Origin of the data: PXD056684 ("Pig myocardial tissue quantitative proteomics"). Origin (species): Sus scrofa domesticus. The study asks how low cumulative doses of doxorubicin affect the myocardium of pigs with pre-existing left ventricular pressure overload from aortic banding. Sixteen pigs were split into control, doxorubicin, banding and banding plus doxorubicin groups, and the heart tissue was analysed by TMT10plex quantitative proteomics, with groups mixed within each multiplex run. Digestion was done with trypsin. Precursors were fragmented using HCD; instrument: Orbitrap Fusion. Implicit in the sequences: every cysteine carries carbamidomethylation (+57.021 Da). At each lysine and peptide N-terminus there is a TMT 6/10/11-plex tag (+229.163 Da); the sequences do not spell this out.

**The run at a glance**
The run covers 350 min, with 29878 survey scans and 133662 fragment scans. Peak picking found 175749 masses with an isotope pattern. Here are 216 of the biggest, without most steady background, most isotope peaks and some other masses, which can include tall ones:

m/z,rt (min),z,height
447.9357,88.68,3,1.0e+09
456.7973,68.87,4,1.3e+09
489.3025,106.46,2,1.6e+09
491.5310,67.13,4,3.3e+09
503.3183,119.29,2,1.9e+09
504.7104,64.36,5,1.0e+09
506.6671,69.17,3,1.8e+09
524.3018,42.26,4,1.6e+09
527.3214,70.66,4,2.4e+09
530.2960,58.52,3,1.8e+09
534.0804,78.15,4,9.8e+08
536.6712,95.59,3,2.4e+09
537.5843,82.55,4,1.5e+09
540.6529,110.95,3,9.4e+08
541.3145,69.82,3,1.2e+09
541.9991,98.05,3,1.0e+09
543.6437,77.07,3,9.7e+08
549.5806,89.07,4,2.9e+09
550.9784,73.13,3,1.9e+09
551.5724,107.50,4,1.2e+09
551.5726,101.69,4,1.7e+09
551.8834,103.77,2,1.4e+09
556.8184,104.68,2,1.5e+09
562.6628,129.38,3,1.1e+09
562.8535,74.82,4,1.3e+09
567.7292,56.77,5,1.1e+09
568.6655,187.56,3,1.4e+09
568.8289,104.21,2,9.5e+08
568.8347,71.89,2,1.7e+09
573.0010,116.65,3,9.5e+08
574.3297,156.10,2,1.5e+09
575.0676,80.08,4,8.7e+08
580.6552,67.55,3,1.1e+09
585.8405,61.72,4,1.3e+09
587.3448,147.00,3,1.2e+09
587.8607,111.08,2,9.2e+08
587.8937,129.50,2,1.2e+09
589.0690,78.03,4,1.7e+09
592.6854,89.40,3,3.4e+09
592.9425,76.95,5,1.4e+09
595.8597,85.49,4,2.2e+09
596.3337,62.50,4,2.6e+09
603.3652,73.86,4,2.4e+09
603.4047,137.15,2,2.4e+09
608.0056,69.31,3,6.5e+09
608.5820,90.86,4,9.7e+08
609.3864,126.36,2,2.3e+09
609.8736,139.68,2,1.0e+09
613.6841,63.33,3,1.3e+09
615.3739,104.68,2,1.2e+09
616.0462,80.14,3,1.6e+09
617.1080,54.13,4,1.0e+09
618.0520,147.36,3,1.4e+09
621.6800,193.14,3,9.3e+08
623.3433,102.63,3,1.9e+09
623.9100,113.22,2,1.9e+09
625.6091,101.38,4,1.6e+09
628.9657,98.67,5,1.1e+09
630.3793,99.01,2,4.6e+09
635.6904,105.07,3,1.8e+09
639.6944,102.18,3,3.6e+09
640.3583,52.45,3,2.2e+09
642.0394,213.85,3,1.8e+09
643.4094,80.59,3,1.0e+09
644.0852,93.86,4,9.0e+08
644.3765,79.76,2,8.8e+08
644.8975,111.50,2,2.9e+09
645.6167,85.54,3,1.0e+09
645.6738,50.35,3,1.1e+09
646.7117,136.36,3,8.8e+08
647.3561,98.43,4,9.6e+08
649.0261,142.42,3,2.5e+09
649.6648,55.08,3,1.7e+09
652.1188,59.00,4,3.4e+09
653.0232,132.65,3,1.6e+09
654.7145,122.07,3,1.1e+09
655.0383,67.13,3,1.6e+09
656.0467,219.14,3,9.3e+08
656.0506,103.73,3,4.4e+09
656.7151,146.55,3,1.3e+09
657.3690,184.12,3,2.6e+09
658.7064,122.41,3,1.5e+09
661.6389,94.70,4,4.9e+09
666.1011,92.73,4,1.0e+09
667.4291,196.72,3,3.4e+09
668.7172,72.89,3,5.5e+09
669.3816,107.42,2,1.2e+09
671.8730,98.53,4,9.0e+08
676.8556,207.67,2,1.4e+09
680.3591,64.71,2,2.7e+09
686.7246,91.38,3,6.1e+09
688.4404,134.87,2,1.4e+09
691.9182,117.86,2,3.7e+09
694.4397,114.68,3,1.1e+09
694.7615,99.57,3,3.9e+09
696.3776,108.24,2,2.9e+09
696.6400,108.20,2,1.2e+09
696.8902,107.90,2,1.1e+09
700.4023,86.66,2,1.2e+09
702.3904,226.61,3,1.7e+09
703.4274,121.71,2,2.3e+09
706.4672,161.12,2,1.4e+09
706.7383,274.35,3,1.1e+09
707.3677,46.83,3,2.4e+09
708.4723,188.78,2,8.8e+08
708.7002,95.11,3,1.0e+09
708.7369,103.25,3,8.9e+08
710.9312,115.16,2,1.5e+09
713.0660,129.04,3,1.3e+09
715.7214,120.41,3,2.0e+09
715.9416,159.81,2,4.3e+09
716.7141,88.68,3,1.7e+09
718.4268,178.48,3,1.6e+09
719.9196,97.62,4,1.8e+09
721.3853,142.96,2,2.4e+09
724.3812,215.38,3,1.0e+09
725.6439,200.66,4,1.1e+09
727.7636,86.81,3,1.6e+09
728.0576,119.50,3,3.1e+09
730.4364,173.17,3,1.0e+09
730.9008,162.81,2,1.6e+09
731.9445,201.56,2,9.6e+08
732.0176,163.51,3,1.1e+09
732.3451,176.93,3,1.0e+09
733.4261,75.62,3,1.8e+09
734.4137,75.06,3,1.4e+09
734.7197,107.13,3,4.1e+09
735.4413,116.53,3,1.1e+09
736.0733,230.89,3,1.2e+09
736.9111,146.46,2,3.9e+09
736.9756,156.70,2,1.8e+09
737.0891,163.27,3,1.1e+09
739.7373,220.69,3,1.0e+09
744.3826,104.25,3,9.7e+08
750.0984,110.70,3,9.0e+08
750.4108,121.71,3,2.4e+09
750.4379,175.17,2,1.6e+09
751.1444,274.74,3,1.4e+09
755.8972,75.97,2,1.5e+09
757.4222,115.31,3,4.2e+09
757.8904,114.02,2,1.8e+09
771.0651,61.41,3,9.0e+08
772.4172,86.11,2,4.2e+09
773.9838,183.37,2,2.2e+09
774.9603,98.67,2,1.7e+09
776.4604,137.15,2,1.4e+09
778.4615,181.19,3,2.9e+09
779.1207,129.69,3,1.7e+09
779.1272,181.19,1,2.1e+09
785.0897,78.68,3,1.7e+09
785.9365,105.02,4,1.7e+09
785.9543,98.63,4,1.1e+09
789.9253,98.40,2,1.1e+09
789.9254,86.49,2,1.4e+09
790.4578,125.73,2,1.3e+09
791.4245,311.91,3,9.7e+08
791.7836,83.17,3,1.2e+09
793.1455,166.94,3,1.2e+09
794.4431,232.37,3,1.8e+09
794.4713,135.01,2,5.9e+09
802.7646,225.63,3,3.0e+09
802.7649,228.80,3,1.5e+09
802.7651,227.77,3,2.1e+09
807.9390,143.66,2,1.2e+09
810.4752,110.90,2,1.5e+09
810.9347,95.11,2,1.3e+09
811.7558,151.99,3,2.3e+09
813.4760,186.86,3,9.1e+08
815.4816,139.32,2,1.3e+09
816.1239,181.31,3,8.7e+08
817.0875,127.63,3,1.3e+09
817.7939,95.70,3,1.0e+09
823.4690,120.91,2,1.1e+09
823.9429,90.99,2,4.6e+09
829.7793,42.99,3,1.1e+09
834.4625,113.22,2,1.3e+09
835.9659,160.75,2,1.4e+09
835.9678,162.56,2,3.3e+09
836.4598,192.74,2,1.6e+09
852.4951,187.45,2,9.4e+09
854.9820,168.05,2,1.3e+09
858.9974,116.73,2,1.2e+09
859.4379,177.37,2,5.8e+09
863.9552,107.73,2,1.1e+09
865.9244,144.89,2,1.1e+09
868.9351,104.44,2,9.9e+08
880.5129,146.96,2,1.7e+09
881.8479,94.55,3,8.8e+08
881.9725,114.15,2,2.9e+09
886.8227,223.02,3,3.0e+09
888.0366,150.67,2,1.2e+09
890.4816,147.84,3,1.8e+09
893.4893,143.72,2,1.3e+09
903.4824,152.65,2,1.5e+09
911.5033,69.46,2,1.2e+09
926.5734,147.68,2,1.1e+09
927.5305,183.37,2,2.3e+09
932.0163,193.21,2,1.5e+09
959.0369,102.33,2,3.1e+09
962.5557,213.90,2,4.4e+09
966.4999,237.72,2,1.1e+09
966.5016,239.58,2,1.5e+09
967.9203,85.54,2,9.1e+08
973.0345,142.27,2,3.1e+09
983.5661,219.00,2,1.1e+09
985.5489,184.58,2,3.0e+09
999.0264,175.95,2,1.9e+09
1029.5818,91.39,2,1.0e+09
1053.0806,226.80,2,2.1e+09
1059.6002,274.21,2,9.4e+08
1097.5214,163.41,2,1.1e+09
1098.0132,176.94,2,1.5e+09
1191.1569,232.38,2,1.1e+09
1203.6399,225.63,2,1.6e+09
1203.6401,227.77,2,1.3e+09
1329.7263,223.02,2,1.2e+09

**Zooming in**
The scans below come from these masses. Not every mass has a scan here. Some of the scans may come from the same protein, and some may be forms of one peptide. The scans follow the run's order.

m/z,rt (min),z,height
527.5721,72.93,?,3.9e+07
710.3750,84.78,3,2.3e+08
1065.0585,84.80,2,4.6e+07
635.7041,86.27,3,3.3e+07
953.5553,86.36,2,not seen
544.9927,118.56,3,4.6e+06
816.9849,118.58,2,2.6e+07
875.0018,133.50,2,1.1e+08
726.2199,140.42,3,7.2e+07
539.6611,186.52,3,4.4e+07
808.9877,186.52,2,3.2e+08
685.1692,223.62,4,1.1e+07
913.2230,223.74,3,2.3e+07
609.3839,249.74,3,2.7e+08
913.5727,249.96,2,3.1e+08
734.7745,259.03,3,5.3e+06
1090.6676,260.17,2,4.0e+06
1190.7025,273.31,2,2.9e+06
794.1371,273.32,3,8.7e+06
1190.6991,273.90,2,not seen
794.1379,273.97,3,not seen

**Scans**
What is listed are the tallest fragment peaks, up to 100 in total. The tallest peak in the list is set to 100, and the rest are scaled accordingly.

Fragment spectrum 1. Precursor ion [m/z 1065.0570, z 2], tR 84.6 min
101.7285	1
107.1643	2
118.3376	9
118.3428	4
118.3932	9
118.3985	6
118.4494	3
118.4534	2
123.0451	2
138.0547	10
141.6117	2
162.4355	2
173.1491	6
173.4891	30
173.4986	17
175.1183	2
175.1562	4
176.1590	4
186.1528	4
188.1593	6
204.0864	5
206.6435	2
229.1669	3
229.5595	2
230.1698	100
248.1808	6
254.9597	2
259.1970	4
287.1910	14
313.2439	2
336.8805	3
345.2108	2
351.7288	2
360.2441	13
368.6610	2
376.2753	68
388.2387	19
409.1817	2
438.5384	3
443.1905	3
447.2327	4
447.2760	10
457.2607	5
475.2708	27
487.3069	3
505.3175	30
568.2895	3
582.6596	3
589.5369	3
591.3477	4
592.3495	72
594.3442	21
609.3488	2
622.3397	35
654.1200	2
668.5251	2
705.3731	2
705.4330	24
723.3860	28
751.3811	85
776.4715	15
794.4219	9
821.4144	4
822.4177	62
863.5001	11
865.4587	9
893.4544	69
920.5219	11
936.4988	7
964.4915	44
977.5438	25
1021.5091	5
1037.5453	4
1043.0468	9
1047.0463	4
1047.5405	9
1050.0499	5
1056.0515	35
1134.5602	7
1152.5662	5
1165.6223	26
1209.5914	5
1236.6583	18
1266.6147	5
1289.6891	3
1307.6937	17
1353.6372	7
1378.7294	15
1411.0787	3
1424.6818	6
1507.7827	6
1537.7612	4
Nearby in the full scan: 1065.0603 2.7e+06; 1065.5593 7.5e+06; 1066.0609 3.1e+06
Peak assignments:
m/z 376.2753: y1 +K
m/z 505.3175: y2 +E
m/z 592.3495: y3 +S
m/z 705.4330: y4 +I
m/z 776.4715: y5 +A
m/z 863.5001: y6 +S
m/z 920.5219: y7 +G
m/z 977.5438: y8 +G
m/z 1165.6223: y10 +TS
m/z 1236.6583: y11 +A
m/z 1307.6937: y12 +A
m/z 1378.7294: y13 +A
m/z 1507.7827: y14 +E
m/z 287.1910: b1 +G
m/z 388.2387: b2 +T
m/z 475.2708: b3 +S
m/z 622.3397: b4 +F
m/z 751.3811: b5 +E
m/z 822.4177: b6 +A
m/z 893.4544: b7 +A
m/z 964.4915: b8 +A
m/z 1152.5662: b10 +TS
m/z 1209.5914: b11 +G
m/z 1266.6147: b12 +G
m/z 1353.6372: b13 +S
m/z 1424.6818: b14 +A
m/z 1537.7612: b15 +I
m/z 487.3069: y2-H2O
m/z 1289.6891: y12-H2O
m/z 457.2607: b3-H2O
m/z 1134.5602: b10-H2O
m/z 259.1970: a1
m/z 360.2441: a2
m/z 447.2760: a3
m/z 594.3442: a4
m/z 723.3860: a5
m/z 794.4219: a6
m/z 865.4587: a7
m/z 936.4988: a8
m/z 1056.0515: p-H2O²⁺
m/z 230.1698: whole tag
Ranking:
1. GTSFEAAATSGGSAISEK (99%)
From: Electron transfer flavoprotein subunit alpha (A0A480V4D8)

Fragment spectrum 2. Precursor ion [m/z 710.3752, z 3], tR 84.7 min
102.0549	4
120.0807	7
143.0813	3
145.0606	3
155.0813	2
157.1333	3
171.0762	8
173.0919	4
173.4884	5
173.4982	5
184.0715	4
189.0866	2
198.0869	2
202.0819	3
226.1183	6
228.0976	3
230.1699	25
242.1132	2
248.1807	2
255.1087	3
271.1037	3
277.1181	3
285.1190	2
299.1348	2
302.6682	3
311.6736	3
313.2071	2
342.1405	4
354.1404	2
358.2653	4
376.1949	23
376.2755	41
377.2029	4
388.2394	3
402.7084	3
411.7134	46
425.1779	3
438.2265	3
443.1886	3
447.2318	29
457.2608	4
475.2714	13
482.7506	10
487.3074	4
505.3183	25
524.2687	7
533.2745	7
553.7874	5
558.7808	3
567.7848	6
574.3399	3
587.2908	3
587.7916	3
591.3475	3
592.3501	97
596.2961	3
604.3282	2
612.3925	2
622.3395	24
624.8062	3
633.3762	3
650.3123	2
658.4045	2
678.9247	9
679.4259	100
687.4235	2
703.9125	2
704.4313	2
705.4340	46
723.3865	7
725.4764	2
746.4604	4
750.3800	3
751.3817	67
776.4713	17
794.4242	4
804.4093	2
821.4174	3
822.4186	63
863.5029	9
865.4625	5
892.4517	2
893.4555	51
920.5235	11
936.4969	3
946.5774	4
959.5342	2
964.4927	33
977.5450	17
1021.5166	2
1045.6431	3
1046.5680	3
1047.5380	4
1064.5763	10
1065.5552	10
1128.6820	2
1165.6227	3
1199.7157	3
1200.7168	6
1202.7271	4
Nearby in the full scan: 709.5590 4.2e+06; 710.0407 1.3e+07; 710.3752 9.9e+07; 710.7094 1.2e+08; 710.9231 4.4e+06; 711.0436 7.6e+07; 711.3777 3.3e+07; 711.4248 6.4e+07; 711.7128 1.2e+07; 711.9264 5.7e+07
The same neutral mass as scan 1, in a different charge state and at about the same time. Shared peaks include that scan's y2, y3, y4, y5, y6, y7, y8 and y10.
Peak assignments:
m/z 376.2755: y1 +K
m/z 505.3183: y2 +E
m/z 592.3501: y3 +S
m/z 705.4340: y4 +I
m/z 776.4713: y5 +A
m/z 863.5029: y6 +S
m/z 920.5235: y7 +G
m/z 977.5450: y8 +G
m/z 1064.5763: y9 +S
m/z 1165.6227: y10 +T
m/z 388.2394: b2 +GT
m/z 475.2714: b3 +S
m/z 622.3395: b4 +F
m/z 751.3817: b5 +E
m/z 822.4186: b6 +A
m/z 893.4555: b7 +A
m/z 964.4927: b8 +A
m/z 358.2653: y1-H2O
m/z 487.3074: y2-H2O
m/z 574.3399: y3-H2O
m/z 687.4235: y4-H2O
m/z 959.5342: y8-H2O
m/z 1046.5680: y9-H2O
m/z 457.2608: b3-H2O
m/z 604.3282: b4-H2O
m/z 804.4093: b6-H2O
m/z 1047.5380: b9-H2O
m/z 723.3865: a5
m/z 794.4242: a6
m/z 865.4625: a7
m/z 936.4969: a8
m/z 143.0813: AA internal
m/z 145.0606: SG internal
m/z 155.0813: AT-H2O internal
m/z 171.0762: TS-H2O internal
m/z 173.0919: AT internal
m/z 184.0715: SGG-H2O internal
m/z 189.0866: TS internal
m/z 202.0819: SGG internal
m/z 277.1181: FE internal
m/z 102.0549: Imm-E
m/z 120.0807: Imm-F
m/z 230.1699: whole tag
Ranking:
1. GTSFEAAATSGGSAISEK (99%)
From: Electron transfer flavoprotein subunit alpha (A0A480V4D8)

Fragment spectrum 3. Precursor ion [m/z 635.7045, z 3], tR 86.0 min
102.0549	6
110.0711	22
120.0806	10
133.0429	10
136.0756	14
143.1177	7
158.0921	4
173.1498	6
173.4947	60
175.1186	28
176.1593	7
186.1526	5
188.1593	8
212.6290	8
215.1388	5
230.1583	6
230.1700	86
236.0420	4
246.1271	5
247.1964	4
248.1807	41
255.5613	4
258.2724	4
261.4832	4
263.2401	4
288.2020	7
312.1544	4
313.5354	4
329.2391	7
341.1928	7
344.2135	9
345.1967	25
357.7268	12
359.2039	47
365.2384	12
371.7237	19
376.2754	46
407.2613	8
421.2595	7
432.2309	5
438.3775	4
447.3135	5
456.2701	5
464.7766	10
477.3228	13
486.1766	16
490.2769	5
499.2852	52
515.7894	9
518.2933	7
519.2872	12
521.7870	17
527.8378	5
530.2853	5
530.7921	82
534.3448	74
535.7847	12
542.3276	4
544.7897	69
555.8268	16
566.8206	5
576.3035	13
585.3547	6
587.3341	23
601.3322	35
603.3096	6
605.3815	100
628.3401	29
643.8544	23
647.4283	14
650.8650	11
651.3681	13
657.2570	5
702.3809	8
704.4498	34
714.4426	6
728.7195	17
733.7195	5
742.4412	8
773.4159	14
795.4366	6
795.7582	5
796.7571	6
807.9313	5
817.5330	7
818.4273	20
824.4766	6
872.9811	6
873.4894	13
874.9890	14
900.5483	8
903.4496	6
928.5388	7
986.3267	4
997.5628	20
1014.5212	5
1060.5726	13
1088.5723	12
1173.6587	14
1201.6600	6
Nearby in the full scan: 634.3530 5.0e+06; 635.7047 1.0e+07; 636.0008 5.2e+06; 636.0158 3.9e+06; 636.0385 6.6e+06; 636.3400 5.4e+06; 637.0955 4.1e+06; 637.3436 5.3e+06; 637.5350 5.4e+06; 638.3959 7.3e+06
Peak assignments:
m/z 376.2754: y1 +K
m/z 477.3228: y2 +T
m/z 534.3448: y3 +G
m/z 605.3815: y4 +A
m/z 704.4498: y5 +V
m/z 817.5330: y6 +L
m/z 742.4412: b5
m/z 371.7237: b5²⁺
m/z 421.2595: b6²⁺ +V
m/z 928.5388: b7 +S
m/z 464.7766: b7²⁺
m/z 1088.5723: b8 +C
m/z 544.7897: b8²⁺
m/z 1201.6600: b9 +L
m/z 601.3322: b9²⁺
m/z 650.8650: b10²⁺ +V
m/z 230.1583: y2-H2O²⁺
m/z 344.2135: y5-NH3²⁺
m/z 824.4766: b6-NH3
m/z 535.7847: b8-H2O²⁺
m/z 714.4426: a5
m/z 900.5483: a7
m/z 1060.5726: a8
m/z 1173.6587: a9
m/z 102.0549: Imm-E
m/z 133.0429: Imm-C(cam)
m/z 230.1700: whole tag
m/z 651.3681: b10²⁺ M+1
Ranking:
1. RLGGEVSCLVAGTK (99%)
From: Electron transfer flavoprotein subunit alpha (A0A480V4D8)

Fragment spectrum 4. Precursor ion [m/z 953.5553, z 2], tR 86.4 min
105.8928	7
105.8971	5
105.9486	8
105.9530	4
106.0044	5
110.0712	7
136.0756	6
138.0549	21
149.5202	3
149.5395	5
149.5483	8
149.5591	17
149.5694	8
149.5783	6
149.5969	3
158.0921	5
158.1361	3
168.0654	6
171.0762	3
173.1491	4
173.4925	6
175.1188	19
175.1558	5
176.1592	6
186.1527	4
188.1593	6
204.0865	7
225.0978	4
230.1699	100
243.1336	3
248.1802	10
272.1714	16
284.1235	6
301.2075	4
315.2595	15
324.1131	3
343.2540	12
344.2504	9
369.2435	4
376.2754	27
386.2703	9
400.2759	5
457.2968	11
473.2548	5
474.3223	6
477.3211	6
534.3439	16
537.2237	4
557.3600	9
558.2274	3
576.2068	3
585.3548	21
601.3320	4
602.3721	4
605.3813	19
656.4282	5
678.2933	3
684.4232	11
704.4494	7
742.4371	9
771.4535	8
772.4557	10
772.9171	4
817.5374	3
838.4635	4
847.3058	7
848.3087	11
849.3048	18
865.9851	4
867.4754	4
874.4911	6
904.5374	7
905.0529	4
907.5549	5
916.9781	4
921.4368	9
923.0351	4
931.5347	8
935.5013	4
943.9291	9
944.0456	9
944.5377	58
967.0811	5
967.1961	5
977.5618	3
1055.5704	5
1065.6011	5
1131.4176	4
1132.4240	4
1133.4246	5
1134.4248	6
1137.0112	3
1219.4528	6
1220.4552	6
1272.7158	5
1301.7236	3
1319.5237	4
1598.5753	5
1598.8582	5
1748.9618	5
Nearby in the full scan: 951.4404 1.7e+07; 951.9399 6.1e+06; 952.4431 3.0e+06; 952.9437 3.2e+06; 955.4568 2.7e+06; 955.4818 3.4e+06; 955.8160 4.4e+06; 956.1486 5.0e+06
Peak assignments:
m/z 376.2754: y1 +K
m/z 477.3211: y2 +T
m/z 534.3439: y3 +G
m/z 605.3813: y4 +A
m/z 704.4494: y5 +V
m/z 817.5374: y6 +L
m/z 977.5618: y7 +C
m/z 386.2703: b1 +R
m/z 742.4371: b5
m/z 601.3320: b9²⁺
m/z 944.0456: p-H2O²⁺
m/z 944.5377: p-NH3²⁺
m/z 230.1699: whole tag
Ranking:
1. RLGGEVSCLVAGTK isolated at M+1 (99%)
From: Electron transfer flavoprotein subunit alpha (A0A480V4D8)

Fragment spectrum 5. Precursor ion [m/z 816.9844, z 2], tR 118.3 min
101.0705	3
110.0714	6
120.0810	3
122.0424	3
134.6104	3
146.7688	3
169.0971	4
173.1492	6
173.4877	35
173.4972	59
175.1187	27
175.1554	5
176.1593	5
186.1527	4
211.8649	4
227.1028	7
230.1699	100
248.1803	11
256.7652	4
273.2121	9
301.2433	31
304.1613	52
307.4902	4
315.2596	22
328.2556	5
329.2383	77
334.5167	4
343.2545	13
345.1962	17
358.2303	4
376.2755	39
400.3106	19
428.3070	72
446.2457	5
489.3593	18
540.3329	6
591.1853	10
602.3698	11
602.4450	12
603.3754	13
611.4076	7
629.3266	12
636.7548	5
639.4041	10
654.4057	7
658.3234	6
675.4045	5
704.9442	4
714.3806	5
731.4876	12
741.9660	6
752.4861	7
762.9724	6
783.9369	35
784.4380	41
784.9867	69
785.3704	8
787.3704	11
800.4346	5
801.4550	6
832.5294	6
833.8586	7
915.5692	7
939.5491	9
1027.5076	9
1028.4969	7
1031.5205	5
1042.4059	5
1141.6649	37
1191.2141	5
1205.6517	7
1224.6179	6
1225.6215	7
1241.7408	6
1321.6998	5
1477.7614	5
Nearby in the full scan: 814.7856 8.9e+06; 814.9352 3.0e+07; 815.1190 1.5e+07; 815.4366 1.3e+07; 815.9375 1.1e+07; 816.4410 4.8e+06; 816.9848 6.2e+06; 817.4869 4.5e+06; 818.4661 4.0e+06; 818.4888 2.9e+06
Peak assignments:
m/z 376.2755: y1 +K
m/z 489.3593: y2 +L
m/z 602.4450: y3 +L
m/z 731.4876: y4 +E
m/z 832.5294: y5 +T
m/z 1205.6517: y8 +PEM(+15.99)
m/z 329.2383: b1 +V
m/z 428.3070: b2 +V
m/z 654.4057: b4 +PE
m/z 1031.5205: b7 +M(+15.99)TE
m/z 915.5692: y6-CH4SO
m/z 1141.6649: y8-CH4SO
m/z 301.2433: a1
m/z 400.3106: a2
m/z 784.9867: p-CH4SO²⁺
m/z 230.1699: whole tag
Ranking:
1. VVPEM(+15.99)TELLK (99%)
From: Electron transfer flavoprotein subunit alpha (A0A480V4D8)

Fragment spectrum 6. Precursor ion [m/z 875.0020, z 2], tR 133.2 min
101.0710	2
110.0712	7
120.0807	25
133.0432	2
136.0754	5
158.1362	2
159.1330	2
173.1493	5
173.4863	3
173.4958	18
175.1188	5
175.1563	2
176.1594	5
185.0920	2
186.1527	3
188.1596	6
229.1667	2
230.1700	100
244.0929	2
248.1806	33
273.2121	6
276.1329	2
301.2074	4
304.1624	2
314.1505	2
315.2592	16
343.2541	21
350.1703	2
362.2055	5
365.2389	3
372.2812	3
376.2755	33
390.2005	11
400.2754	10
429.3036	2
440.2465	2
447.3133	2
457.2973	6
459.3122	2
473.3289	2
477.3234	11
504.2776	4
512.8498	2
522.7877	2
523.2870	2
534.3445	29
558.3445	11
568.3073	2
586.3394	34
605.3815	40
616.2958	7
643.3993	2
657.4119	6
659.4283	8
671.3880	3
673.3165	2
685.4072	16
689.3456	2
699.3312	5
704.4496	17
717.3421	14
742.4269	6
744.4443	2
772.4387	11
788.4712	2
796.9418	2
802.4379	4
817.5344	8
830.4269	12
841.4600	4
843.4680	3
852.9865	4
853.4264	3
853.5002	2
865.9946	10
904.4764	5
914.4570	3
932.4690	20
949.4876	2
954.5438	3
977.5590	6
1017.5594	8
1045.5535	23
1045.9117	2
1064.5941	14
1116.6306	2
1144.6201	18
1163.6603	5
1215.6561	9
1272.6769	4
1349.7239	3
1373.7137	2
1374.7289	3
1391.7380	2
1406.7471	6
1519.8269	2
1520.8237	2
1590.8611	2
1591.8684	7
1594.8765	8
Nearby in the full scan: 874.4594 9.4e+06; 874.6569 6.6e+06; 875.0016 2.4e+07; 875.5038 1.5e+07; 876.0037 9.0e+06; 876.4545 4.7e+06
Compared with scan 3, the neutral mass is about 156.10 Da lighter. The peaks in common include that scan's y1, y2, y3, y4, y5 and y6. Moved by the same mass: that scan's b5 to 586.3394 (b4 here), b7 to 772.4387 (b6 here), b8 to 932.4690 (b7 here), b9 to 1045.5535 (b8 here).
Peak assignments:
m/z 376.2755: y1 +K
m/z 477.3234: y2 +T
m/z 534.3445: y3 +G
m/z 605.3815: y4 +A
m/z 704.4496: y5 +V
m/z 817.5344: y6 +L
m/z 977.5590: y7 +C
m/z 1064.5941: y8 +S
m/z 1163.6603: y9 +V
m/z 1349.7239: y11 +GE
m/z 1406.7471: y12 +G
m/z 343.2541: b1 +L
m/z 400.2754: b2 +G
m/z 457.2973: b3 +G
m/z 586.3394: b4 +E
m/z 685.4072: b5 +V
m/z 772.4387: b6 +S
m/z 932.4690: b7 +C
m/z 1045.5535: b8 +L
m/z 1144.6201: b9 +V
m/z 1215.6561: b10 +A
m/z 1272.6769: b11 +G
m/z 459.3122: y2-H2O
m/z 914.4570: b7-H2O
m/z 315.2592: a1
m/z 372.2812: a2
m/z 429.3036: a3
m/z 558.3445: a4
m/z 657.4119: a5
m/z 744.4443: a6
m/z 904.4764: a7
m/z 1017.5594: a8
m/z 1116.6306: a9
m/z 865.9946: p-H2O²⁺
m/z 244.0929: GGE internal
m/z 133.0432: Imm-C(cam)
m/z 230.1700: whole tag
Ranking:
1. LGGEVSCLVAGTK (99%)
From: Electron transfer flavoprotein subunit alpha (A0A480V4D8)

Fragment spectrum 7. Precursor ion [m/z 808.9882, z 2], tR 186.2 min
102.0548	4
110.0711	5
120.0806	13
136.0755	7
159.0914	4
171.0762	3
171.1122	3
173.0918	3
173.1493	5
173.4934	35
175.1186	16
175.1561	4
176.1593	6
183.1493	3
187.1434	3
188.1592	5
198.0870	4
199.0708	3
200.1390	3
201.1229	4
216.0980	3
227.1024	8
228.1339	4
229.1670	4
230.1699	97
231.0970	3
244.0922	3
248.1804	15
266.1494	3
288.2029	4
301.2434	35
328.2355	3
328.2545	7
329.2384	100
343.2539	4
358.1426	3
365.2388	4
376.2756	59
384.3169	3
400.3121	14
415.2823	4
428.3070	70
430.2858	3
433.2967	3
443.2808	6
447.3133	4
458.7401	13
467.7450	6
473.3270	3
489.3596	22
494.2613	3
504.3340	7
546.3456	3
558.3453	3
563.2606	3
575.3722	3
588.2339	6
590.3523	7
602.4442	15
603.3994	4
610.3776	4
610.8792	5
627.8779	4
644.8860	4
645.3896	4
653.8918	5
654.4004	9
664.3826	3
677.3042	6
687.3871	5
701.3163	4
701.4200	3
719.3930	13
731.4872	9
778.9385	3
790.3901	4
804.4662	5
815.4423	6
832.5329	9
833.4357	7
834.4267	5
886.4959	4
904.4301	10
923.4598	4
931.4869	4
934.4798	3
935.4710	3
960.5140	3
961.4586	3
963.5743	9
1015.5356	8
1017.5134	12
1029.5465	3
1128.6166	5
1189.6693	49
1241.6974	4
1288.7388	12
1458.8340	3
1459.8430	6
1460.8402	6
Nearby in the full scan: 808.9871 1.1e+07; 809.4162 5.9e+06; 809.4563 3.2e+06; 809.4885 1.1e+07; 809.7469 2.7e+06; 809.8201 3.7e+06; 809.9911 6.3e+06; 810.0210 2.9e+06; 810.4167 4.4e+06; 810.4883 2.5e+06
Compared with scan 5, the neutral mass is about 15.99 Da lighter. Shared peaks include scan 5's b1, b2, b4, y1, y2, y3, y4 and y5. Moved by the same mass: that scan's b7 to 1015.5356, y8 to 1189.6693.
Peak assignments:
m/z 376.2756: y1 +K
m/z 489.3596: y2 +L
m/z 602.4442: y3 +L
m/z 731.4872: y4 +E
m/z 832.5329: y5 +T
m/z 963.5743: y6 +M
m/z 1189.6693: y8 +PE
m/z 1288.7388: y9 +V
m/z 329.2384: b1 +V
m/z 428.3070: b2 +V
m/z 654.4004: b4 +PE
m/z 886.4959: b6 +MT
m/z 1015.5356: b7 +E
m/z 1128.6166: b8 +L
m/z 1241.6974: b9 +L
m/z 301.2434: a1
m/z 400.3121: a2
m/z 227.1024: PE internal
m/z 231.0970: TE internal
m/z 358.1426: PEM internal
m/z 588.2339: PEMTE internal
m/z 701.3163: PEMTEL internal
m/z 102.0548: Imm-E
m/z 230.1699: whole tag
Ranking:
1. VVPEMTELLK (99%)
From: Electron transfer flavoprotein subunit alpha (A0A480V4D8)
Another precursor seems to contribute: VNFENTATSTILNINECVR (3+), giving y1 175.1186, b2 443.2808, y4 563.2606, b3 590.3523, y5 677.3042, b4 719.3930, y6 790.3901, b5 833.4357, y7 904.4301, b6 934.4798, y8 1017.5134

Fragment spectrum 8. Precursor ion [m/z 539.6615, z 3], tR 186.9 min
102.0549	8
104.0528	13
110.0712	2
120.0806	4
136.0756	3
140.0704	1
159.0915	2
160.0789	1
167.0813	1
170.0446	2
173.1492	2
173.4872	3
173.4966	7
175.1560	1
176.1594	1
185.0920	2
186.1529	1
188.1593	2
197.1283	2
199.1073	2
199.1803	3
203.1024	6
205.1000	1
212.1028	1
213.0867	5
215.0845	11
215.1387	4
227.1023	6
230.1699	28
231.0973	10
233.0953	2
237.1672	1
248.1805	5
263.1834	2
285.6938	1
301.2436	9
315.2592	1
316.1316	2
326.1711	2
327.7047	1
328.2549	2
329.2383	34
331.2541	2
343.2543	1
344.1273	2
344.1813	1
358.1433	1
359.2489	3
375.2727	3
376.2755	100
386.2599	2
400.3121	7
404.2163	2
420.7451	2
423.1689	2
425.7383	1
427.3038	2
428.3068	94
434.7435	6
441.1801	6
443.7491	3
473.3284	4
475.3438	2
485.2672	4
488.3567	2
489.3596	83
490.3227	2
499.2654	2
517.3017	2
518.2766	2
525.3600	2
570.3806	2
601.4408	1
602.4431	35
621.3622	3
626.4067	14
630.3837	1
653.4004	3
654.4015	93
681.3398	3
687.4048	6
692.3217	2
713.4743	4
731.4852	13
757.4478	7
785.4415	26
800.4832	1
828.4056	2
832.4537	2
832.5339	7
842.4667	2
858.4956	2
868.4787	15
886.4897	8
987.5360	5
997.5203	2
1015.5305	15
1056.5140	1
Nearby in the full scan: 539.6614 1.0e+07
Same neutral mass as scan 7, at another charge. Recurring here: scan 7's b4, b6, b7, y1, y2, y3, y4 and y5.
Peak assignments:
m/z 376.2755: y1 +K
m/z 489.3596: y2 +L
m/z 602.4431: y3 +L
m/z 731.4852: y4 +E
m/z 832.5339: y5 +T
m/z 329.2383: b1 +V
m/z 428.3068: b2 +V
m/z 525.3600: b3 +P
m/z 654.4015: b4 +E
m/z 785.4415: b5 +M
m/z 886.4897: b6 +T
m/z 1015.5305: b7 +E
m/z 359.2489: y1-NH3
m/z 713.4743: y4-H2O
m/z 868.4787: b6-H2O
m/z 997.5203: b7-H2O
m/z 301.2436: a1
m/z 400.3121: a2
m/z 626.4067: a4
m/z 757.4478: a5
m/z 858.4956: a6
m/z 987.5360: a7
m/z 197.1283: VP internal
m/z 199.1073: PE-CO internal
m/z 203.1024: TE-CO internal
m/z 205.1000: MT-CO internal
m/z 213.0867: TE-H2O internal
m/z 215.0845: MT-H2O internal
m/z 227.1023: PE internal
m/z 231.0973: TE internal
m/z 233.0953: MT internal
m/z 326.1711: VPE internal
m/z 344.1813: TEL internal
m/z 358.1433: PEM internal
m/z 102.0549: Imm-E
m/z 104.0528: Imm-M
m/z 230.1699: whole tag
Ranking:
1. VVPEMTELLK (99%)
From: Electron transfer flavoprotein subunit alpha (A0A480V4D8)

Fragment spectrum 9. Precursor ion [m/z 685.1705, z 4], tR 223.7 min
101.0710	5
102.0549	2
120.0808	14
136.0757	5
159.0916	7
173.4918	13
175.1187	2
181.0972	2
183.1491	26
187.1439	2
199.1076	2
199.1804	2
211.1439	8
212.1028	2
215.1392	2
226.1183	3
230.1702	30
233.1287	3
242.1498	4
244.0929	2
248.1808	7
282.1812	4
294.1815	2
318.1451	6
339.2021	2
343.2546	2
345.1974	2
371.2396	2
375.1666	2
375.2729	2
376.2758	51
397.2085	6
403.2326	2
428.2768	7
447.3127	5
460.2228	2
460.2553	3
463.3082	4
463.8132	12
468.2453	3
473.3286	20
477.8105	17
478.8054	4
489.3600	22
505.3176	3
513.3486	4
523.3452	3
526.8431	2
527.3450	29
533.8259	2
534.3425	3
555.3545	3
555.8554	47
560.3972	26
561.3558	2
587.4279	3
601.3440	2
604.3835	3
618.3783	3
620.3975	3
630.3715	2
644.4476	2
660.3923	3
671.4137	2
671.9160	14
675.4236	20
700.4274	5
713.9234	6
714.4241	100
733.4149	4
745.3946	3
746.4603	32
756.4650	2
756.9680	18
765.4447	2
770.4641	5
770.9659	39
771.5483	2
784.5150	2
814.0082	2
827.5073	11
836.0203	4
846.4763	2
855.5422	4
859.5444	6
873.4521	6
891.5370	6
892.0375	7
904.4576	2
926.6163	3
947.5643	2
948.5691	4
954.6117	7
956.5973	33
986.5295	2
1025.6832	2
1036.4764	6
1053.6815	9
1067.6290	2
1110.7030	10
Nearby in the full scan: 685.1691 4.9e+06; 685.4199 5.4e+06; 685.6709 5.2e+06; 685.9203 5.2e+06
Peak assignments:
m/z 376.2758: y1 +K
m/z 489.3600: y2 +L
m/z 560.3972: y3 +A
m/z 675.4236: y4 +D
m/z 746.4603: y5 +A
m/z 859.5444: y6 +I
m/z 956.5973: y7 +P
m/z 478.8054: y7²⁺
m/z 587.4279: b1 +K
m/z 644.4476: b2 +G
m/z 855.5422: b4 +PN
m/z 428.2768: b4²⁺
m/z 954.6117: b5 +V
m/z 477.8105: b5²⁺
m/z 1053.6815: b6 +V
m/z 527.3450: b6²⁺
m/z 1110.7030: b7 +G
m/z 555.8554: b7²⁺
m/z 604.3835: b8²⁺ +P
m/z 714.4241: b10²⁺ +YG
m/z 770.9659: b11²⁺ +L
m/z 827.5073: b12²⁺ +L
m/z 891.5370: b13²⁺ +Q
m/z 1067.6290: y8-NH3
m/z 533.8259: y8-H2O²⁺
m/z 926.6163: a5
m/z 1025.6832: a6
m/z 183.1491: PI-CO internal
m/z 211.1439: PI internal
m/z 212.1028: PN internal
m/z 226.1183: QP internal
m/z 242.1498: LQ internal
m/z 282.1812: PIA internal
m/z 318.1451: GPY internal
m/z 339.2021: LQP internal
m/z 375.1666: GPYG internal
m/z 397.2085: PIAD internal
m/z 468.2453: PIADA internal
m/z 101.0710: Imm-Q
m/z 136.0757: Imm-Y
m/z 230.1702: whole tag
m/z 892.0375: b13²⁺ M+1
Ranking:
1. KGPNVVGPYGLLQPIADALK (99%)
From: NADH-ubiquinone oxidoreductase chain 1 (MT-ND1, O79874)

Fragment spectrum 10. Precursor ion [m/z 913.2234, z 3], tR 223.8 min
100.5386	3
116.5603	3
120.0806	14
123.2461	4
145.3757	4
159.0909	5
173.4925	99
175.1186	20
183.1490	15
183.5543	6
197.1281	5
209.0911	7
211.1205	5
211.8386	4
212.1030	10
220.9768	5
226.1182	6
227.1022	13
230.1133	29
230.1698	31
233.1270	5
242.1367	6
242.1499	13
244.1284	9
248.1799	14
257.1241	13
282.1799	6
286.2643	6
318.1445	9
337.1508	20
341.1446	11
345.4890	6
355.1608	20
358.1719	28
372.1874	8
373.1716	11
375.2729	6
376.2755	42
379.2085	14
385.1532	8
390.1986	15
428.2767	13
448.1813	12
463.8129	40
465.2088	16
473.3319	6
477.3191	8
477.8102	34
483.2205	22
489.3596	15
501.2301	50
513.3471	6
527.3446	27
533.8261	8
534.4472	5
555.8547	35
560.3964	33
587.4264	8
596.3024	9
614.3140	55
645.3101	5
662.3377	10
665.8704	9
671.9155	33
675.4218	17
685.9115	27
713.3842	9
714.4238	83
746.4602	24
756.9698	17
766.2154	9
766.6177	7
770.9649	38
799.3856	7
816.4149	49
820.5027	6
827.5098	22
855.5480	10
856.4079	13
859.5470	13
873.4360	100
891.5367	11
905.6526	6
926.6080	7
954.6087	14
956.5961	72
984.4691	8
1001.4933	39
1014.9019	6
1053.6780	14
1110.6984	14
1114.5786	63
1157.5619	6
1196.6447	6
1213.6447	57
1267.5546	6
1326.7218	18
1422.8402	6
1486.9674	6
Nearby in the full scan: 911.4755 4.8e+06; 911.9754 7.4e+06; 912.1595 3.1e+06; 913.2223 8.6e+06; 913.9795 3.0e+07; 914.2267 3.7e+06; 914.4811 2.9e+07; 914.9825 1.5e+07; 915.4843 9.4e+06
Same neutral mass as scan 9, at another charge and at about the same time. Shared peaks include scan 9's b13²⁺, y1, y2, y3, y4, y5, y6 and y7.
Peak assignments:
m/z 376.2755: y1 +K
m/z 489.3596: y2 +L
m/z 560.3964: y3 +A
m/z 675.4218: y4 +D
m/z 746.4602: y5 +A
m/z 859.5470: y6 +I
m/z 956.5961: y7 +P
m/z 587.4264: b1 +K
m/z 855.5480: b4 +GPN
m/z 428.2767: b4²⁺
m/z 954.6087: b5 +V
m/z 477.8102: b5²⁺
m/z 1053.6780: b6 +V
m/z 527.3446: b6²⁺
m/z 1110.6984: b7 +G
m/z 555.8547: b7²⁺
m/z 685.9115: b9²⁺ +PY
m/z 714.4238: b10²⁺ +G
m/z 770.9649: b11²⁺ +L
m/z 827.5098: b12²⁺ +L
m/z 891.5367: b13²⁺ +Q
m/z 533.8261: y8-H2O²⁺
m/z 282.1799: PIA internal
m/z 318.1445: GPY internal
m/z 230.1698: whole tag
Ranking:
1. KGPNVVGPYGLLQPIADALK (99%)
From: NADH-ubiquinone oxidoreductase chain 1 (MT-ND1, O79874)

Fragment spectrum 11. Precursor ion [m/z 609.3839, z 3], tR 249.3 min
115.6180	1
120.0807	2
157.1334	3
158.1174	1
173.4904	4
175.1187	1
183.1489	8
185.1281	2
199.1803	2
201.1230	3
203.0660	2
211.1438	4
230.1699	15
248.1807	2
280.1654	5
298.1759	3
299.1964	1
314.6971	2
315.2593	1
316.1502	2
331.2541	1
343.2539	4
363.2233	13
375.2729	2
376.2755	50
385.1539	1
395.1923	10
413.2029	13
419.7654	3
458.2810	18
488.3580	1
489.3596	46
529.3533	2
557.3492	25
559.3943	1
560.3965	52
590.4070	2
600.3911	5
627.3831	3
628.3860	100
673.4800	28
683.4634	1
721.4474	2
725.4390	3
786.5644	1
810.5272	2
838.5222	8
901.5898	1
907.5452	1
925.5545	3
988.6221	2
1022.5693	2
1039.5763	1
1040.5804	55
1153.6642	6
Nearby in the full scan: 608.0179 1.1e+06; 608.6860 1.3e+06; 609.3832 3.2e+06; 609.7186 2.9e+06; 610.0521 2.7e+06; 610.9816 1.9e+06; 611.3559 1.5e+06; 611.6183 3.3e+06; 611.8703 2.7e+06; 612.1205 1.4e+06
Peak assignments:
m/z 376.2755: y1 +K
m/z 489.3596: y2 +I
m/z 560.3965: y3 +A
m/z 673.4800: y4 +I
m/z 786.5644: y5 +I
m/z 901.5898: y6 +D
m/z 988.6221: y7 +S
m/z 343.2539: b1 +L
m/z 458.2810: b2 +D
m/z 557.3492: b3 +V
m/z 628.3860: b4 +A
m/z 725.4390: b5 +P
m/z 838.5222: b6 +I
m/z 925.5545: b7 +S
m/z 1040.5804: b8 +D
m/z 1153.6642: b9 +I
m/z 907.5452: b7-H2O
m/z 1022.5693: b8-H2O
m/z 315.2593: a1
m/z 529.3533: a3
m/z 600.3911: a4
m/z 810.5272: a6
m/z 157.1334: IA-CO internal
m/z 183.1489: PI-CO internal
m/z 185.1281: IA internal
m/z 201.1230: IS internal
m/z 203.0660: SD internal
m/z 211.1438: PI internal
m/z 280.1654: PIS-H2O internal
m/z 298.1759: PIS internal
m/z 316.1502: ISD internal
m/z 413.2029: PISD internal
m/z 230.1699: whole tag
Ranking:
1. LDVAPISDIIAIK (99%)
From: Electron transfer flavoprotein subunit alpha (A0A480V4D8)

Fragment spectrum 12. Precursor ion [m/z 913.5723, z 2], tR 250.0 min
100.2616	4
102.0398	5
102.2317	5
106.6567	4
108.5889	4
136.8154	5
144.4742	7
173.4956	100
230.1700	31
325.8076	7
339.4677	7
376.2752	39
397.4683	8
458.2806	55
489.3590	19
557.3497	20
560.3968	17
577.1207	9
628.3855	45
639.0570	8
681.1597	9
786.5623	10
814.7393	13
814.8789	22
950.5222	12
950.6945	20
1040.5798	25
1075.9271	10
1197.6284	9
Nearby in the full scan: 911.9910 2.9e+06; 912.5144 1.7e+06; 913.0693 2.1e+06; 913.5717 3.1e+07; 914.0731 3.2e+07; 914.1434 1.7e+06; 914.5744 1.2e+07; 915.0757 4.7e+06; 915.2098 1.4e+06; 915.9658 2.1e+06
The same neutral mass as scan 11, in a different charge state. The peaks in common include that scan's b2, b3, b4, b8, y1, y2, y3 and y5.
Peak assignments:
m/z 376.2752: y1 +K
m/z 489.3590: y2 +I
m/z 560.3968: y3 +A
m/z 786.5623: y5 +II
m/z 458.2806: b2 +LD
m/z 557.3497: b3 +V
m/z 628.3855: b4 +A
m/z 1040.5798: b8
m/z 230.1700: whole tag
Ranking:
1. LDVAPISDIIAIK (99%)
From: Electron transfer flavoprotein subunit alpha (A0A480V4D8)

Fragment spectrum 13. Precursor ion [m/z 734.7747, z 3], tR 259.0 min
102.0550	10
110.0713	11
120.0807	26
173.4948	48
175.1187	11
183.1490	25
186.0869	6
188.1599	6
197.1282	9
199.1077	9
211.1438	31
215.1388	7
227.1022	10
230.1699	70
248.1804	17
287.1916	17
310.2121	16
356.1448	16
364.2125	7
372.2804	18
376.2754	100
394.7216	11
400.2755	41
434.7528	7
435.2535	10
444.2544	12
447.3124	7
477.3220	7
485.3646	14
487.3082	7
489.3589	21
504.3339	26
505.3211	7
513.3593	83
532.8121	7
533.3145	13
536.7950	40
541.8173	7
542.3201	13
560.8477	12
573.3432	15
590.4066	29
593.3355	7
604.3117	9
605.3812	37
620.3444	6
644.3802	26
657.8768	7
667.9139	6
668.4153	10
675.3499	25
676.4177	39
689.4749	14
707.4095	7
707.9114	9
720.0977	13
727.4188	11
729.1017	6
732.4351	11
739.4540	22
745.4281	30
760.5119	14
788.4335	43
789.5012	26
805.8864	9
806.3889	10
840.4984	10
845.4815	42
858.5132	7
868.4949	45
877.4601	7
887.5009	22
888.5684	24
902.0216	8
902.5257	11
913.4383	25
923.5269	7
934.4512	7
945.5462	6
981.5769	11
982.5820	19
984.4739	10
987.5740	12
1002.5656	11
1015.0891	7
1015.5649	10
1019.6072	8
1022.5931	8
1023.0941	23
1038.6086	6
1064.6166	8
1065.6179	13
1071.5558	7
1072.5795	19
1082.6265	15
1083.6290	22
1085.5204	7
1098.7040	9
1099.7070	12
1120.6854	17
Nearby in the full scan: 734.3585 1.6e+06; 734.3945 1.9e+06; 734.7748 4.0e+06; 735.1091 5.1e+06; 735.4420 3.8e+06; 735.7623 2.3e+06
Peak assignments: none made
Ranking: none found

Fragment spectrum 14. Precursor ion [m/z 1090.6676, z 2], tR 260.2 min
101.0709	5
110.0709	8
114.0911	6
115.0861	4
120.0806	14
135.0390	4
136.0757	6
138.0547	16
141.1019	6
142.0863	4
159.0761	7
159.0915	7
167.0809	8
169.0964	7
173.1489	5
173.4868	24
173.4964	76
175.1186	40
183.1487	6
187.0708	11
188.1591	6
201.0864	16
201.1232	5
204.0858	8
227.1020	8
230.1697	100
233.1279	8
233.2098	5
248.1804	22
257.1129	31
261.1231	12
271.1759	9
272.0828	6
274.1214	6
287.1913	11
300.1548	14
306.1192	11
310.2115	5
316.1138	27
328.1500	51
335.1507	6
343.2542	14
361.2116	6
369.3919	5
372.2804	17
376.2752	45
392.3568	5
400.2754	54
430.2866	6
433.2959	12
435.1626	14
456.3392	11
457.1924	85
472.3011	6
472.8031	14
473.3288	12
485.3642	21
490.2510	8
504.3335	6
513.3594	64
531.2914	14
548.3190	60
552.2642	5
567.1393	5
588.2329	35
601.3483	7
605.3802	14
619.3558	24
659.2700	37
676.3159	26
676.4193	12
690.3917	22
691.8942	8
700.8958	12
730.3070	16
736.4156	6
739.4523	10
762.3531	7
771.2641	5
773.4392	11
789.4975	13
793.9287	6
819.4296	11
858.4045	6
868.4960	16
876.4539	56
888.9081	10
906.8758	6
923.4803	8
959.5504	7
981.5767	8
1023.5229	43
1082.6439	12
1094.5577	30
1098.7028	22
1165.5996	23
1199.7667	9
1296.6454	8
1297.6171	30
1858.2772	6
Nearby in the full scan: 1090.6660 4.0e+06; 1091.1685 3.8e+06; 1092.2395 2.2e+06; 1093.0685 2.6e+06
Peak assignments:
m/z 376.2752: y1 +K
m/z 504.3335: y2 +Q
m/z 605.3802: y3 +T
m/z 676.4193: y4 +A
m/z 789.4975: y5 +L
m/z 1098.7028: y8 +PLV
m/z 1199.7667: y9 +T
m/z 287.1913: b1 +G
m/z 400.2754: b2 +L
m/z 513.3594: b3 +L
m/z 739.4523: b5 +PE
m/z 868.4960: b6 +E
m/z 981.5767: b7 +L
m/z 372.2804: a2
m/z 485.3642: a3
m/z 101.0709: Imm-Q
m/z 230.1697: whole tag
Ranking:
1. GLLPEELTPLVLATQK (99%)
From: Electron transfer flavoprotein subunit alpha (A0A480V4D8)

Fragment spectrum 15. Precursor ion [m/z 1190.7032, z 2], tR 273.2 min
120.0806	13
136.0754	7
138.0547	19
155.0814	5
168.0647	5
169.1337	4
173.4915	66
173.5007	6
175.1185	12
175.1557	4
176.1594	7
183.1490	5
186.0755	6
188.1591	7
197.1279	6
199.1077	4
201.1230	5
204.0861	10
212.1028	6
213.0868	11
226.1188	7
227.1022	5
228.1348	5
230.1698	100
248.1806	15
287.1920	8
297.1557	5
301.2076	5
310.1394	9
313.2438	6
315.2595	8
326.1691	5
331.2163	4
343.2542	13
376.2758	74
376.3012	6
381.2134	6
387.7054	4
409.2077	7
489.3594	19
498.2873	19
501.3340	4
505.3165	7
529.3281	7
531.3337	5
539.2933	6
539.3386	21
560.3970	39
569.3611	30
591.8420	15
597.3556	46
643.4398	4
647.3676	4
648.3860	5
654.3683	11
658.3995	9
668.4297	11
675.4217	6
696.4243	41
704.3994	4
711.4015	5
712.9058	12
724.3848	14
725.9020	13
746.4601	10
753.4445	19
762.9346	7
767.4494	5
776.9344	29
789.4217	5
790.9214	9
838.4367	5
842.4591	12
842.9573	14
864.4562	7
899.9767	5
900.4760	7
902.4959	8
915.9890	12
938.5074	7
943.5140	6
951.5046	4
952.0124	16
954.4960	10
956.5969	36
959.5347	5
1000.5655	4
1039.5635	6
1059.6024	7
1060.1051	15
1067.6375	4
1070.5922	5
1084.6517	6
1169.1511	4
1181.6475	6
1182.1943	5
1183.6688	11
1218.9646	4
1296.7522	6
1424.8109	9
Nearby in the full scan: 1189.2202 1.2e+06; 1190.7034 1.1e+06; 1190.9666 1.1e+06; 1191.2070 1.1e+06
Against scan 10, the neutral mass is about 357.26 Da lighter. Recurring here: that scan's y1, y2, y3, y4, y5 and y7. Moved by the same mass: that scan's b4 to 498.2873 (b3 here), b5 to 597.3556 (b4 here), b6 to 696.4243 (b5 here), b7 to 753.4445 (b6 here).
Peak assignments:
m/z 376.2758: y1 +K
m/z 489.3594: y2 +L
m/z 560.3970: y3 +A
m/z 675.4217: y4 +D
m/z 746.4601: y5 +A
m/z 956.5969: y7 +PI
m/z 1084.6517: y8 +Q
m/z 287.1920: b1 +G
m/z 498.2873: b3 +PN
m/z 597.3556: b4 +V
m/z 696.4243: b5 +V
m/z 753.4445: b6 +G
m/z 1070.5922: b9 +PYG
m/z 1183.6688: b10 +L
m/z 1296.7522: b11 +L
m/z 1424.8109: b12 +Q
m/z 658.3995: y4-NH3
m/z 1067.6375: y8-NH3
m/z 569.3611: a4
m/z 668.4297: a5
m/z 1182.1943: p-NH3²⁺
m/z 136.0754: Imm-Y
m/z 230.1698: whole tag
Ranking:
1. GPNVVGPYGLLQPIADALK (99%)
From: NADH-ubiquinone oxidoreductase chain 1 (MT-ND1, O79874)

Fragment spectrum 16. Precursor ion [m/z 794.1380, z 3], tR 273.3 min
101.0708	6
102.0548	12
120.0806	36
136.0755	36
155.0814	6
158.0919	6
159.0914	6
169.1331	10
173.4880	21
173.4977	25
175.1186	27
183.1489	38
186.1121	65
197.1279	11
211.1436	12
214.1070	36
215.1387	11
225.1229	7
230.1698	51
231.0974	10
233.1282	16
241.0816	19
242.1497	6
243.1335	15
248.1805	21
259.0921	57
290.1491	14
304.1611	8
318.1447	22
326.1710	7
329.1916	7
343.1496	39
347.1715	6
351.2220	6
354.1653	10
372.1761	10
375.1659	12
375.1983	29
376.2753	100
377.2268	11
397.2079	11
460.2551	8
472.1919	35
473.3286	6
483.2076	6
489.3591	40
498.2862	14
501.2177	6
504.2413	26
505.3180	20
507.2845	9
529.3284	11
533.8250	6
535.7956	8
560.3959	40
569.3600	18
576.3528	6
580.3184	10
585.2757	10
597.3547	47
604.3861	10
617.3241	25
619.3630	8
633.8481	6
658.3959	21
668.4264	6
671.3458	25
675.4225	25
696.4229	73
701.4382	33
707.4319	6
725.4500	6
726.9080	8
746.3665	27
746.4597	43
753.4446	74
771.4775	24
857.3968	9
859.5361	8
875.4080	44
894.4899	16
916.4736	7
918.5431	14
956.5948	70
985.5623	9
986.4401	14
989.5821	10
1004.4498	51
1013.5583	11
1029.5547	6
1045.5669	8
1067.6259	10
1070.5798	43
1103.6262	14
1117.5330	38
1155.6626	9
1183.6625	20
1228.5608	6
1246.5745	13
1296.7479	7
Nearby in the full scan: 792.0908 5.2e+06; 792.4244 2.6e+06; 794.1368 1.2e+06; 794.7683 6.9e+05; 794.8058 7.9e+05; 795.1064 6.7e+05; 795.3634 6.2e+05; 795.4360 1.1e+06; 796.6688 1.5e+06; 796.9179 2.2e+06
Same neutral mass as scan 15, at another charge and at about the same time. The peaks in common include that scan's b10, b11, y1, y2, y3, y4, y5 and y7.
Peak assignments:
m/z 376.2753: y1 +K
m/z 489.3591: y2 +L
m/z 560.3959: y3 +A
m/z 675.4225: y4 +D
m/z 746.4597: y5 +A
m/z 859.5361: y6 +I
m/z 956.5948: y7 +P
m/z 498.2862: b3 +GPN
m/z 597.3547: b4 +V
m/z 696.4229: b5 +V
m/z 753.4446: b6 +G
m/z 1013.5583: b8 +PY
m/z 1070.5798: b9 +G
m/z 1183.6625: b10 +L
m/z 1296.7479: b11 +L
m/z 658.3959: y4-NH3
m/z 1067.6259: y8-NH3
m/z 533.8250: y8-H2O²⁺
m/z 569.3600: a4
m/z 668.4264: a5
m/z 725.4500: a6
m/z 985.5623: a8
m/z 1155.6626: a10
m/z 318.1447: GPY internal
m/z 375.1659: GPYG internal
m/z 397.2079: PIAD internal
m/z 101.0708: Imm-Q
m/z 136.0755: Imm-Y
m/z 230.1698: whole tag
Ranking:
1. GPNVVGPYGLLQPIADALK (99%)
From: NADH-ubiquinone oxidoreductase chain 1 (MT-ND1, O79874)

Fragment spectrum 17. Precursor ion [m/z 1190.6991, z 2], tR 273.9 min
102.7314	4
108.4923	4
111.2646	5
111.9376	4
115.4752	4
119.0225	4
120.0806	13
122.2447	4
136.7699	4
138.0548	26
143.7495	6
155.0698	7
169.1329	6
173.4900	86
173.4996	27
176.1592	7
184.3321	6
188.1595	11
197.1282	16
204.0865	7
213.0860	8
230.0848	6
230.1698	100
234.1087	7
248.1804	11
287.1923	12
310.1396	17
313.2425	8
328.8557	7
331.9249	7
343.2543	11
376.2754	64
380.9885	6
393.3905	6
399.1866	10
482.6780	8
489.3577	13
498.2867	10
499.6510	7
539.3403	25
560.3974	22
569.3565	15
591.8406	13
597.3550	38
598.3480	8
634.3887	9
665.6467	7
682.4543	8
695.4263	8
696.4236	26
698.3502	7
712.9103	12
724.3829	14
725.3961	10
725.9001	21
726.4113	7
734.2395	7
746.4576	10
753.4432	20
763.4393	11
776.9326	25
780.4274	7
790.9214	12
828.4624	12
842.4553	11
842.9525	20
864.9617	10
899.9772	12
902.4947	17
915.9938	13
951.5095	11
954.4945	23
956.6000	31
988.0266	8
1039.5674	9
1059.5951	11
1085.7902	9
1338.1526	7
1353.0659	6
The same precursor as scan 15. Shared peaks include scan 15's b4, b5, b6, y1, y2, y3, y5 and y7.
Peak assignments:
m/z 376.2754: y1 +K
m/z 489.3577: y2 +L
m/z 560.3974: y3 +A
m/z 746.4576: y5 +AD
m/z 956.6000: y7 +PI
m/z 287.1923: b1 +G
m/z 498.2867: b3 +PN
m/z 597.3550: b4 +V
m/z 696.4236: b5 +V
m/z 753.4432: b6 +G
m/z 569.3565: a4
m/z 230.1698: whole tag
Ranking:
1. GPNVVGPYGLLQPIADALK (99%)
From: NADH-ubiquinone oxidoreductase chain 1 (MT-ND1, O79874)

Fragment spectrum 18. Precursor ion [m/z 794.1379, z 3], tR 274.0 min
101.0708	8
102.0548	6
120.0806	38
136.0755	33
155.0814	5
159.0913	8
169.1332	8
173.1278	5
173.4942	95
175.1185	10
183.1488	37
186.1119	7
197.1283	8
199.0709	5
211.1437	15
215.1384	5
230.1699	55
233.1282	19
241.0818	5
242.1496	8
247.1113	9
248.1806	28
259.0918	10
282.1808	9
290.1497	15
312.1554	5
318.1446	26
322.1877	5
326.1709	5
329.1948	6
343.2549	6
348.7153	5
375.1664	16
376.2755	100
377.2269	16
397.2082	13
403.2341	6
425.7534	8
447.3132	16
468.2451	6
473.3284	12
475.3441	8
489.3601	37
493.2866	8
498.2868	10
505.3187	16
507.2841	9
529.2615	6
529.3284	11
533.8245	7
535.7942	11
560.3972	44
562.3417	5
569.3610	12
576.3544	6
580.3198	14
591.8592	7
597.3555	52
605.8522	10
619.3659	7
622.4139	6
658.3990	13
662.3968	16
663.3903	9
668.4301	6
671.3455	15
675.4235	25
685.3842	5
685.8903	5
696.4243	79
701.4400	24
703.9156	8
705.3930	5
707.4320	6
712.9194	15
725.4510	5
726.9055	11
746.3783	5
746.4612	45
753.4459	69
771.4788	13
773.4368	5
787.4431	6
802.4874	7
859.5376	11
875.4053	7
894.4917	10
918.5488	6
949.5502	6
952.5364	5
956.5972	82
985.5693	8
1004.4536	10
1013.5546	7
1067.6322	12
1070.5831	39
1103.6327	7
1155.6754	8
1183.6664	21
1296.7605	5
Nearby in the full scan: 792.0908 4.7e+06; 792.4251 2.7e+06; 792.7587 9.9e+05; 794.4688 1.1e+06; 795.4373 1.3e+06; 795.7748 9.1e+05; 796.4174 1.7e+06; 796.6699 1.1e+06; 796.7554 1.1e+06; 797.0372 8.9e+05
The same neutral mass as scan 15, at another charge. Shared peaks include scan 15's b10, b11, y1, y2, y3, y4, y5 and y7.
Peak assignments:
m/z 376.2755: y1 +K
m/z 489.3601: y2 +L
m/z 560.3972: y3 +A
m/z 675.4235: y4 +D
m/z 746.4612: y5 +A
m/z 859.5376: y6 +I
m/z 956.5972: y7 +P
m/z 498.2868: b3 +GPN
m/z 597.3555: b4 +V
m/z 696.4243: b5 +V
m/z 753.4459: b6 +G
m/z 1013.5546: b8 +PY
m/z 1070.5831: b9 +G
m/z 1183.6664: b10 +L
m/z 1296.7605: b11 +L
m/z 658.3990: y4-NH3
m/z 1067.6322: y8-NH3
m/z 533.8245: y8-H2O²⁺
m/z 569.3610: a4
m/z 668.4301: a5
m/z 725.4510: a6
m/z 985.5693: a8
m/z 1155.6754: a10
m/z 155.0814: GP internal
m/z 183.1488: PI-CO internal
m/z 211.1437: PI internal
m/z 242.1496: LQ internal
m/z 282.1808: PIA internal
m/z 318.1446: GPY internal
m/z 375.1664: GPYG internal
m/z 397.2082: PIAD internal
m/z 468.2451: PIADA internal
m/z 101.0708: Imm-Q
m/z 136.0755: Imm-Y
m/z 230.1699: whole tag
Ranking:
1. GPNVVGPYGLLQPIADALK (99%)
From: NADH-ubiquinone oxidoreductase chain 1 (MT-ND1, O79874)

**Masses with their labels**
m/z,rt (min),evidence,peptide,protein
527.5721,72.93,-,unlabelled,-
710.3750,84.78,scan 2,GTSFEAAATSGGSAISEK,Electron transfer flavoprotein subunit alpha (A0A480V4D8)
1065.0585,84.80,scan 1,GTSFEAAATSGGSAISEK,Electron transfer flavoprotein subunit alpha (A0A480V4D8)
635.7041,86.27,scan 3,RLGGEVSCLVAGTK,Electron transfer flavoprotein subunit alpha (A0A480V4D8)
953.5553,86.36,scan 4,RLGGEVSCLVAGTK isolated at M+1,Electron transfer flavoprotein subunit alpha (A0A480V4D8)
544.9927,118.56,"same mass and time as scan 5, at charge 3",VVPEM(+15.99)TELLK,Electron transfer flavoprotein subunit alpha (A0A480V4D8)
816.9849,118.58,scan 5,VVPEM(+15.99)TELLK,Electron transfer flavoprotein subunit alpha (A0A480V4D8)
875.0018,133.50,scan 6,LGGEVSCLVAGTK,Electron transfer flavoprotein subunit alpha (A0A480V4D8)
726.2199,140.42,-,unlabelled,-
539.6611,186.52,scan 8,VVPEMTELLK,Electron transfer flavoprotein subunit alpha (A0A480V4D8)
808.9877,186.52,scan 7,VVPEMTELLK,Electron transfer flavoprotein subunit alpha (A0A480V4D8)
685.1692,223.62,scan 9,KGPNVVGPYGLLQPIADALK,MT-ND1
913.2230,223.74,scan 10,KGPNVVGPYGLLQPIADALK,MT-ND1
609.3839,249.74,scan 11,LDVAPISDIIAIK,Electron transfer flavoprotein subunit alpha (A0A480V4D8)
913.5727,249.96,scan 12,LDVAPISDIIAIK,Electron transfer flavoprotein subunit alpha (A0A480V4D8)
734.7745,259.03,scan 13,unlabelled,-
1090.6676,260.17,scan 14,GLLPEELTPLVLATQK,Electron transfer flavoprotein subunit alpha (A0A480V4D8)
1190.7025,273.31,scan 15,GPNVVGPYGLLQPIADALK,MT-ND1
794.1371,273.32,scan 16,GPNVVGPYGLLQPIADALK,MT-ND1
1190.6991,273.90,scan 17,GPNVVGPYGLLQPIADALK,MT-ND1
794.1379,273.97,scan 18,GPNVVGPYGLLQPIADALK,MT-ND1

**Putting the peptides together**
- Scans 1, 2, 3, 4, 5, 6, 7, 8, 11, 12 and 14: 6 peptides of Electron transfer flavoprotein subunit alpha (A0A480V4D8). These scans cover residues 46-59, 86-101, 127-139, 170-187 and 322-331 of its 333 residues.
- Scans 9, 10, 15, 16, 17 and 18: 2 peptides of NADH-ubiquinone oxidoreductase chain 1 (MT-ND1, O79874). These scans cover residues 35-54 of its 318 residues.